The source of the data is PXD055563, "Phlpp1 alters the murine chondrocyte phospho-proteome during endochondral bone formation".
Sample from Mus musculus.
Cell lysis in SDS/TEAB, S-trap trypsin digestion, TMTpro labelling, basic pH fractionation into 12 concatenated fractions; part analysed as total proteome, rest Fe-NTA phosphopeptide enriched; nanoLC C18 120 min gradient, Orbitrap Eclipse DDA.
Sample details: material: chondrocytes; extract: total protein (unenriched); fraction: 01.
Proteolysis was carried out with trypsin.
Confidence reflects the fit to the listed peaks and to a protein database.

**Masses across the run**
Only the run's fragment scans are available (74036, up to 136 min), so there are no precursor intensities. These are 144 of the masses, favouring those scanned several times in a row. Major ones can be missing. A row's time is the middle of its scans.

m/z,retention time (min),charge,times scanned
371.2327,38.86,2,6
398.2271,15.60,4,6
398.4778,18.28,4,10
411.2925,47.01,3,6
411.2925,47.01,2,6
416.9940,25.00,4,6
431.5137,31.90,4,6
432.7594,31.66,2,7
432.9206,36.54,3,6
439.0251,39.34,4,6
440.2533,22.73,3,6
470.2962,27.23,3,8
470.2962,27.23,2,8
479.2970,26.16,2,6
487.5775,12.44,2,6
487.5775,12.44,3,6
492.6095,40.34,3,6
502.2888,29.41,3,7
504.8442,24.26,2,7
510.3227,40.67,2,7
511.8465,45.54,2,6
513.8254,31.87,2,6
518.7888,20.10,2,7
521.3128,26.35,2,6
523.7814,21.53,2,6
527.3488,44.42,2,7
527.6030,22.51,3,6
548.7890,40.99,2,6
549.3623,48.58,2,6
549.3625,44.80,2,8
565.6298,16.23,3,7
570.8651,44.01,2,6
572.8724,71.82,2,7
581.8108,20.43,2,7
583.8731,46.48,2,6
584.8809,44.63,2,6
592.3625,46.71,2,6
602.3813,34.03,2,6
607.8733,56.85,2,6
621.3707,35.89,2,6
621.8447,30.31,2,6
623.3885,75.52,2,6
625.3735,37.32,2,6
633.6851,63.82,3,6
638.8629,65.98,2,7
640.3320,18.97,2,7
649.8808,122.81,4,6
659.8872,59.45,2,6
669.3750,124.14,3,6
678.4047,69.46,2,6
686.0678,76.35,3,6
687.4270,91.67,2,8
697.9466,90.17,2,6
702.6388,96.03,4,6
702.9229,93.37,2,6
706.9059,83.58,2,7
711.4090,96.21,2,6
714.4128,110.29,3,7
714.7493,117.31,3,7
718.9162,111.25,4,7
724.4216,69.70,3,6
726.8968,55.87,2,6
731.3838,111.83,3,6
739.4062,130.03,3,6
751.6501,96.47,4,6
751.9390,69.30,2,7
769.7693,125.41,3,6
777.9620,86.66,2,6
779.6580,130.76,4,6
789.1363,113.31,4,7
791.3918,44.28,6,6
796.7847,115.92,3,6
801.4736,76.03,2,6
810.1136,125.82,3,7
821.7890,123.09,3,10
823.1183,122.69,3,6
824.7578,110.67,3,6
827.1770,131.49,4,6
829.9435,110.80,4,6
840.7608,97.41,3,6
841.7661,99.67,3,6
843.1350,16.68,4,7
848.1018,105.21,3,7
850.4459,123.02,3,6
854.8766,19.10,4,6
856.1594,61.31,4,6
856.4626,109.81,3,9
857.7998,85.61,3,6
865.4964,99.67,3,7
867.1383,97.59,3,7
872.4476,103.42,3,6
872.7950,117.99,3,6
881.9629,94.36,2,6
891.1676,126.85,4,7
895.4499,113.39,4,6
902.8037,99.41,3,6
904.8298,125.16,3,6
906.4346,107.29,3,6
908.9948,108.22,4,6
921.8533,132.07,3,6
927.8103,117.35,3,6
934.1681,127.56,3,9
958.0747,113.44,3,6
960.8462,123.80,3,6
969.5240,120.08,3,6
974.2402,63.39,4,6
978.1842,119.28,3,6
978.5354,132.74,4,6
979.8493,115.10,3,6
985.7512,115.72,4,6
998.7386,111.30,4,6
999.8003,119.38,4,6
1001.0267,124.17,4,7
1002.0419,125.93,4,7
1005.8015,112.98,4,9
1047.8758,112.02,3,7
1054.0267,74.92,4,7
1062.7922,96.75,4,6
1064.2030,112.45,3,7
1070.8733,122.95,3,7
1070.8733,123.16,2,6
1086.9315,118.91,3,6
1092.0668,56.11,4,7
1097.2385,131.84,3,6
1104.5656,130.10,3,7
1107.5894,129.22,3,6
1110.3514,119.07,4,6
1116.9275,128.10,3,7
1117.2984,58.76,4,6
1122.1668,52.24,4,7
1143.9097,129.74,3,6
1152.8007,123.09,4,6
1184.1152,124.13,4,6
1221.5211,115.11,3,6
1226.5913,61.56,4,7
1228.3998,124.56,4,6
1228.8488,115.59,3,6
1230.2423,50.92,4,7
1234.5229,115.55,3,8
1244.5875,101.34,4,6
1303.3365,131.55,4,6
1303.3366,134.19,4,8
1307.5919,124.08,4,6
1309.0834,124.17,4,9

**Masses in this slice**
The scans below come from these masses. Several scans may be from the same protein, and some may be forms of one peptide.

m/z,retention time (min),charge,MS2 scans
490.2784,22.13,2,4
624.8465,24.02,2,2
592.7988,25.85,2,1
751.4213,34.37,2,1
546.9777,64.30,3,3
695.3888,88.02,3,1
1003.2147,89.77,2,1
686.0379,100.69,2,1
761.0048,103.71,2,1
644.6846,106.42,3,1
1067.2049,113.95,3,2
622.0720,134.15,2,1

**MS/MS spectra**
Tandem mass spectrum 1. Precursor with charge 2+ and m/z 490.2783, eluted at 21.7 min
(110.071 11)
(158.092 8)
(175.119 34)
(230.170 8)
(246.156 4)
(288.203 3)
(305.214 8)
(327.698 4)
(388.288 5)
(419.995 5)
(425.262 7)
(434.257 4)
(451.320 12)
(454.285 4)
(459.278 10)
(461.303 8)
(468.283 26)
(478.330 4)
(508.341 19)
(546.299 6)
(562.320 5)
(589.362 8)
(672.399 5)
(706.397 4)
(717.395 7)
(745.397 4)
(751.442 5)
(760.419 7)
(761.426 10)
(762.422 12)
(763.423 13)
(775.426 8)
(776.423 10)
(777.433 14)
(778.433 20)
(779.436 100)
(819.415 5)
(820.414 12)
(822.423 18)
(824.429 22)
Putative peptide: (tmtpro)-EAGGSVR, 0.75
Identified fragments:
m/z 175.119: y1
m/z 546.299: y6
m/z 434.257: b1
m/z 562.320: b3
m/z 158.092: y1-NH3
m/z 305.214: cleaved tag

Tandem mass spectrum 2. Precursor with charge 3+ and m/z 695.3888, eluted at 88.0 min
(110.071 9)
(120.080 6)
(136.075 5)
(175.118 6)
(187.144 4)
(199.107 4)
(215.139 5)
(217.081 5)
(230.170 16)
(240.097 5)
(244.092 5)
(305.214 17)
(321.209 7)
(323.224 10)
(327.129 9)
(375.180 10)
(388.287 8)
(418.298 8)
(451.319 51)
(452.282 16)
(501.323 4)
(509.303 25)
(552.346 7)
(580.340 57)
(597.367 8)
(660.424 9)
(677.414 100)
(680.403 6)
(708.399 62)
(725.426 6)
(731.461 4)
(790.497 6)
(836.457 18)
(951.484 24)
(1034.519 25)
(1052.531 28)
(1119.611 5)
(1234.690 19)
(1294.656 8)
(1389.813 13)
Putative peptide: (tmtpro)-FGAQQDTIEIPEK(tmtpro), 0.99
Identified fragments:
m/z 451.319: y1
m/z 677.414: y3
m/z 790.497: y4
m/z 452.282: b1
m/z 509.303: b2
m/z 580.340: b3
m/z 708.399: b4
m/z 836.457: b5
m/z 951.484: b6
m/z 1052.531: b7
m/z 1294.656: b9
m/z 1034.519: b7-H2O
m/z 552.346: a3
m/z 680.403: a4
m/z 187.144: TI-CO internal
m/z 215.139: TI internal
m/z 217.081: DT internal
m/z 244.092: QD internal
m/z 120.080: imm. F
m/z 305.214: cleaved tag

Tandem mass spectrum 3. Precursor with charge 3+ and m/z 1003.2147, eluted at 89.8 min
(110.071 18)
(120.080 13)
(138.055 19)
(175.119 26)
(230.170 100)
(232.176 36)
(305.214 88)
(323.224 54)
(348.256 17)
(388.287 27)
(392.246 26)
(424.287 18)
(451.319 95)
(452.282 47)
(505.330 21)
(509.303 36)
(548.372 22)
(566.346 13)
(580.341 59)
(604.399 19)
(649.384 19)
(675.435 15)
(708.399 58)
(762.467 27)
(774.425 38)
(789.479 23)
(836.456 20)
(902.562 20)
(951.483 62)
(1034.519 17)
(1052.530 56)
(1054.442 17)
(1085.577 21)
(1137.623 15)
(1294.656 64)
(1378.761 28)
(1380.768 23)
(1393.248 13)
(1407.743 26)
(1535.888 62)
Putative peptide: (tmtpro)-FGAQQDTIEIPEK(tmtpro)DLM(ox)DK(tmtpro) selected as M+1, 0.85; (tmtpro)-FGAQQDTIEIP(ox)EK(tmtpro)DLMDK(tmtpro) selected as M+1, 0.15
The doubt is over which residue is modified.
Identified fragments for the first candidate:
m/z 451.319: y1
m/z 566.346: y2
m/z 452.282: b1
m/z 509.303: b2
m/z 580.341: b3
m/z 708.399: b4
m/z 836.456: b5
m/z 951.483: b6
m/z 1052.530: b7
m/z 1294.656: b9
m/z 1407.743: b10
m/z 649.384: y3-CH4SO
m/z 762.467: y4-CH4SO
m/z 1535.888: y8-CH4SO
m/z 1034.519: b7-H2O
m/z 424.287: a1
m/z 774.425: PEK(tmtpro)D internal
m/z 120.080: imm. F
m/z 305.214: cleaved tag

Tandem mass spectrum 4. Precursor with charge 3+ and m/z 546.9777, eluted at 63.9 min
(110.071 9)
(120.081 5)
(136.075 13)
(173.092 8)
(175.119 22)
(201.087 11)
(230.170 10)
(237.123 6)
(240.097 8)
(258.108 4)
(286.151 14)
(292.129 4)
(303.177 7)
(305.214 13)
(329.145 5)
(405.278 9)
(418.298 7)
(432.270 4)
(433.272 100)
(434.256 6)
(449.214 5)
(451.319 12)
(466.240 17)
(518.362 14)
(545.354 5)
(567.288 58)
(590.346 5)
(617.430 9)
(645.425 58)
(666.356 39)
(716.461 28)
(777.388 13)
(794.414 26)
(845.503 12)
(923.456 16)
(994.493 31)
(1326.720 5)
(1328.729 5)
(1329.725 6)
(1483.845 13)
Putative peptide: (tmtpro)-QLVAEQVTYQR, 0.99
Identified fragments:
m/z 175.119: y1
m/z 303.177: y2
m/z 466.240: y3
m/z 567.288: y4
m/z 666.356: y5
m/z 794.414: y6
m/z 923.456: y7
m/z 994.493: y8
m/z 433.272: b1
m/z 645.425: b3
m/z 716.461: b4
m/z 845.503: b5
m/z 286.151: y2-NH3
m/z 449.214: y3-NH3
m/z 777.388: y6-NH3
m/z 405.278: a1
m/z 518.362: a2
m/z 617.430: a3
m/z 173.092: AE-CO internal
m/z 201.087: AE internal
m/z 240.097: EQ-H2O internal
m/z 258.108: EQ internal
m/z 292.129: YQ internal
m/z 329.145: AEQ internal
m/z 136.075: imm. Y
m/z 305.214: cleaved tag

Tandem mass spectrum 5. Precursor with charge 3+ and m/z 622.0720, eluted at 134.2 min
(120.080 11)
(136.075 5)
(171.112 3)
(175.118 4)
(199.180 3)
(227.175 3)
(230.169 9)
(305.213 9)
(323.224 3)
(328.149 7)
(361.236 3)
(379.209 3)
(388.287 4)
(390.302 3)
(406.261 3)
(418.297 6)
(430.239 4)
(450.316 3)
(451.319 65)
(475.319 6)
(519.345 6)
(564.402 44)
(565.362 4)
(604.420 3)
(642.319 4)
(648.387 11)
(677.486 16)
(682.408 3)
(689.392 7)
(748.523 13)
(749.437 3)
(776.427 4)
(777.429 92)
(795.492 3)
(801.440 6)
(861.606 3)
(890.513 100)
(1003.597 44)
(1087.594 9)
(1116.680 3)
Putative peptide: (tmtpro)-TIEELLLAILK(tmtpro), 0.99
Identified fragments:
m/z 451.319: y1
m/z 564.402: y2
m/z 677.486: y3
m/z 748.523: y4
m/z 861.606: y5
m/z 406.261: b1
m/z 519.345: b2
m/z 648.387: b3
m/z 777.429: b4
m/z 890.513: b5
m/z 1003.597: b6
m/z 1116.680: b7
m/z 749.437: a4
m/z 199.180: LL-CO internal
m/z 227.175: LL internal
m/z 305.213: cleaved tag

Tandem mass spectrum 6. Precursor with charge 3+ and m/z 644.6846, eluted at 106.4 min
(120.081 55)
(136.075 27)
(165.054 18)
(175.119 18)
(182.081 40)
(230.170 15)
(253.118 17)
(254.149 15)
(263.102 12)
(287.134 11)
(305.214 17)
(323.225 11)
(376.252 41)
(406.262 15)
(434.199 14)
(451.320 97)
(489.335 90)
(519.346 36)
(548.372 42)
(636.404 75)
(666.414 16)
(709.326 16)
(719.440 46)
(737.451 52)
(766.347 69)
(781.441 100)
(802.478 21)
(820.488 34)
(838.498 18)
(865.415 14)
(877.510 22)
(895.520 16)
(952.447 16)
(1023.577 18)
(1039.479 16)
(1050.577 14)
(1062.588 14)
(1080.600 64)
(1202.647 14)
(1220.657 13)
Putative peptide: (tmtpro)-AIFTTGQGASAVGLTAY, 0.99
Identified fragments:
m/z 182.081: y1
m/z 253.118: y2
m/z 376.252: b1
m/z 489.335: b2
m/z 636.404: b3
m/z 737.451: b4
m/z 838.498: b5
m/z 895.520: b6
m/z 1023.577: b7
m/z 1080.600: b8
m/z 719.440: b4-H2O
m/z 820.488: b5-H2O
m/z 877.510: b6-H2O
m/z 1062.588: b8-H2O
m/z 1220.657: b10-H2O
m/z 287.134: TGQ internal
m/z 120.081: imm. F
m/z 136.075: imm. Y
m/z 305.214: cleaved tag

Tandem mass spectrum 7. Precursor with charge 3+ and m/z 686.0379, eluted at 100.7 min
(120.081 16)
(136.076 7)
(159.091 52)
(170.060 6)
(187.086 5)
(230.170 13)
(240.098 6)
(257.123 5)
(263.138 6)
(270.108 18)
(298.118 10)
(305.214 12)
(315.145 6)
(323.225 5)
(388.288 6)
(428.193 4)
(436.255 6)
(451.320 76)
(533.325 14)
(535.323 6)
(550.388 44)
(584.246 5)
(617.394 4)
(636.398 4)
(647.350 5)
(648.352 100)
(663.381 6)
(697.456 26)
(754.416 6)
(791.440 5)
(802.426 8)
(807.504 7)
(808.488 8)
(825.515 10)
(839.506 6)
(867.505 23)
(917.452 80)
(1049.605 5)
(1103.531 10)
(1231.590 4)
Putative peptide: (tmtpro)-EVDPGDWQQFVK(tmtpro), 0.99
Identified fragments:
m/z 451.320: y1
m/z 550.388: y2
m/z 697.456: y3
m/z 825.515: y4
m/z 533.325: b2
m/z 648.352: b3
m/z 802.426: b5
m/z 917.452: b6
m/z 1103.531: b7
m/z 1231.590: b8
m/z 807.504: y4-H2O
m/z 808.488: y4-NH3
m/z 647.350: y8-H2O++
m/z 257.123: QQ internal
m/z 270.108: DPG internal
m/z 315.145: WQ internal
m/z 584.246: PGDWQ internal
m/z 120.081: imm. F
m/z 159.091: imm. W
m/z 305.214: cleaved tag

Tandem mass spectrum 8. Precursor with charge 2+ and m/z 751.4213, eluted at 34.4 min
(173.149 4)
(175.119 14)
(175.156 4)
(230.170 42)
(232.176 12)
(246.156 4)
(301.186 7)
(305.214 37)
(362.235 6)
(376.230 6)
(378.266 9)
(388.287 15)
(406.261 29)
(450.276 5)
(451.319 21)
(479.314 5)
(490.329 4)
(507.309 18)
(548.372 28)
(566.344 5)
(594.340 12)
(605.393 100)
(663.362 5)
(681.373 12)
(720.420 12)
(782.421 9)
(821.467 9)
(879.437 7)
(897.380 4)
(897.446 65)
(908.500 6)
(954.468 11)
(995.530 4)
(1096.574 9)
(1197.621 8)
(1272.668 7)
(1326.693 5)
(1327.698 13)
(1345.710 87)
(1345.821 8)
Putative peptide: (tmtpro)-TTSSTDGPK(tmtpro), 0.99
Identified fragments:
m/z 451.319: y1
m/z 548.372: y2
m/z 605.393: y3
m/z 720.420: y4
m/z 821.467: y5
m/z 908.500: y6
m/z 995.530: y7
m/z 1096.574: y8
m/z 406.261: b1
m/z 507.309: b2
m/z 594.340: b3
m/z 681.373: b4
m/z 782.421: b5
m/z 897.446: b6
m/z 954.468: b7
m/z 663.362: b4-H2O
m/z 879.437: b6-H2O
m/z 378.266: a1
m/z 479.314: a2
m/z 566.344: a3
m/z 305.214: cleaved tag

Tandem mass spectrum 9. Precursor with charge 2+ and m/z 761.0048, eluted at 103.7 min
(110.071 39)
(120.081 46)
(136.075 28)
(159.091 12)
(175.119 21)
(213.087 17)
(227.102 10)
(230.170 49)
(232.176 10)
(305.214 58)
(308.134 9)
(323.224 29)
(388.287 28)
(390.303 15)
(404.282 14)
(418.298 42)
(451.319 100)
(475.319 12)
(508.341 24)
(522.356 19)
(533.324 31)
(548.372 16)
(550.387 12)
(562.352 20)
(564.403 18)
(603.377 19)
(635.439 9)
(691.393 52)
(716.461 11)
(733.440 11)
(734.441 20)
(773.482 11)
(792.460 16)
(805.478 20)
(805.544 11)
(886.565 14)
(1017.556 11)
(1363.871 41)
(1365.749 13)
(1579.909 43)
Putative peptide: (tmtpro)-LGQLGLLAK(tmtpro), 0.99
Identified fragments:
m/z 451.319: y1
m/z 522.356: y2
m/z 635.439: y3
m/z 805.544: y5
m/z 418.298: b1
m/z 475.319: b2
m/z 603.377: b3
m/z 716.461: b4
m/z 773.482: b5
m/z 886.565: b6
m/z 390.303: a1
m/z 305.214: cleaved tag

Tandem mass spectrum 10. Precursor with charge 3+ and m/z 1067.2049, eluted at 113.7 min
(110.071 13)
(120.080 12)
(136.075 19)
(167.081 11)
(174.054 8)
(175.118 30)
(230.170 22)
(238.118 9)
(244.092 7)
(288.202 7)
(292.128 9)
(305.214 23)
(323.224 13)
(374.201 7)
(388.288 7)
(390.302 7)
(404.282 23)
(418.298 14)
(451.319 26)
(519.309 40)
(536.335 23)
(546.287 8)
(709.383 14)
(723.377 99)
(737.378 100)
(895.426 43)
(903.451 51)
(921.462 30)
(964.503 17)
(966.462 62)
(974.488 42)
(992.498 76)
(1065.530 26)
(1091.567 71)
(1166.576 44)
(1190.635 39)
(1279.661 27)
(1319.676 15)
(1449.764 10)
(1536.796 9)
Putative peptide: unknown

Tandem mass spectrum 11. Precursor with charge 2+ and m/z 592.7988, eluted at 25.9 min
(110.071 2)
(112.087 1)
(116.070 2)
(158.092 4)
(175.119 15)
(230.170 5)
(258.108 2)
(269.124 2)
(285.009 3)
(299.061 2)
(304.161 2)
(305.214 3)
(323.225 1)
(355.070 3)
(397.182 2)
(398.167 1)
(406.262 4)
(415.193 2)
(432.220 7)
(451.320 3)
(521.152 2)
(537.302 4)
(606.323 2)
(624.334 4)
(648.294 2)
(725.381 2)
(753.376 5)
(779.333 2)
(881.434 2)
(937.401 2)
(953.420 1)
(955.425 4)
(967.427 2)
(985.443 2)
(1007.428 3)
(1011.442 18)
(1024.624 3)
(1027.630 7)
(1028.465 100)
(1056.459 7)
Putative peptide: (tmtpro)-TMSEQER, 0.99
Identified fragments:
m/z 175.119: y1
m/z 304.161: y2
m/z 432.220: y3
m/z 648.294: y5
m/z 779.333: y6
m/z 406.262: b1
m/z 537.302: b2
m/z 624.334: b3
m/z 753.376: b4
m/z 881.434: b5
m/z 158.092: y1-NH3
m/z 415.193: y3-NH3
m/z 606.323: b3-H2O
m/z 725.381: a4
m/z 112.087: imm. R-NH3
m/z 305.214: cleaved tag

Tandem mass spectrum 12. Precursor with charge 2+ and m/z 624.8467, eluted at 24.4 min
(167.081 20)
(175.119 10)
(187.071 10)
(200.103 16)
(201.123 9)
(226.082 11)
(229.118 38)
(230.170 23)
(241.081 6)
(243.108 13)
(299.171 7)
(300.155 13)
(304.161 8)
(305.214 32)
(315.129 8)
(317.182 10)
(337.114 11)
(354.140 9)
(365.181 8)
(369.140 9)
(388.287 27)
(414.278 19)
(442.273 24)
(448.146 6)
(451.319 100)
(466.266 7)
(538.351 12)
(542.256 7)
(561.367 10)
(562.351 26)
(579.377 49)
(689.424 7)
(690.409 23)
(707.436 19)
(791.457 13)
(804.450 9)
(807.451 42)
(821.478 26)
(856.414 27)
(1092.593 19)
Putative peptide: LDAQNQQK(tmtpro), 0.99
Identified fragments:
m/z 451.319: y1
m/z 579.377: y2
m/z 707.436: y3
m/z 821.478: y4
m/z 229.118: b2
m/z 300.155: b3
m/z 542.256: b5
m/z 561.367: y2-H2O
m/z 562.351: y2-NH3
m/z 689.424: y3-H2O
m/z 690.409: y3-NH3
m/z 804.450: y4-NH3
m/z 201.123: a2
m/z 187.071: DA internal
m/z 200.103: AQ internal
m/z 243.108: QN internal
m/z 315.129: DAQ internal
m/z 305.214: cleaved tag

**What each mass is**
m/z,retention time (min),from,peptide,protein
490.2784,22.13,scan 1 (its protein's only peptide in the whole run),(tmtpro)-EAGGSVR (uncertain),"Rrp15, if the peptide is right (rests on one peptide)"
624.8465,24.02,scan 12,LDAQNQQK(tmtpro),Urb1
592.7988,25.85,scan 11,(tmtpro)-TMSEQER,Cnot6 (or a close relative)
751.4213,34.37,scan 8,(tmtpro)-TTSSTDGPK(tmtpro),Cnot2
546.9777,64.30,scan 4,(tmtpro)-QLVAEQVTYQR,Mcm2
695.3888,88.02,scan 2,(tmtpro)-FGAQQDTIEIPEK(tmtpro),Mcm2
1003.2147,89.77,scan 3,(tmtpro)-FGAQQDTIEIPEK(tmtpro)DLM(ox)DK(tmtpro) selected as M+1 (site uncertain),Mcm2
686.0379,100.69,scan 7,(tmtpro)-EVDPGDWQQFVK(tmtpro),Urb1
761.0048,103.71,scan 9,(tmtpro)-LGQLGLLAK(tmtpro),Urb1
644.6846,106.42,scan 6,(tmtpro)-AIFTTGQGASAVGLTAY,Mcm2
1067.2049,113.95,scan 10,unassigned,-
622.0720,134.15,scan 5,(tmtpro)-TIEELLLAILK(tmtpro),Urb1

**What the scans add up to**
- Scans 2, 3, 4 and 6: 4 peptides of DNA replication licensing factor MCM2 (Mcm2, P97310). These scans cover residues 543-559, 838-848 and 851-868 of its 904 residues.
- Scans 5, 7, 9 and 12: 4 peptides of Nucleolar pre-ribosomal-associated protein 1 (Urb1, Q571H0). These scans cover residues 970-977, 1004-1014, 1065-1073 and 1421-1432 of its 2274 residues.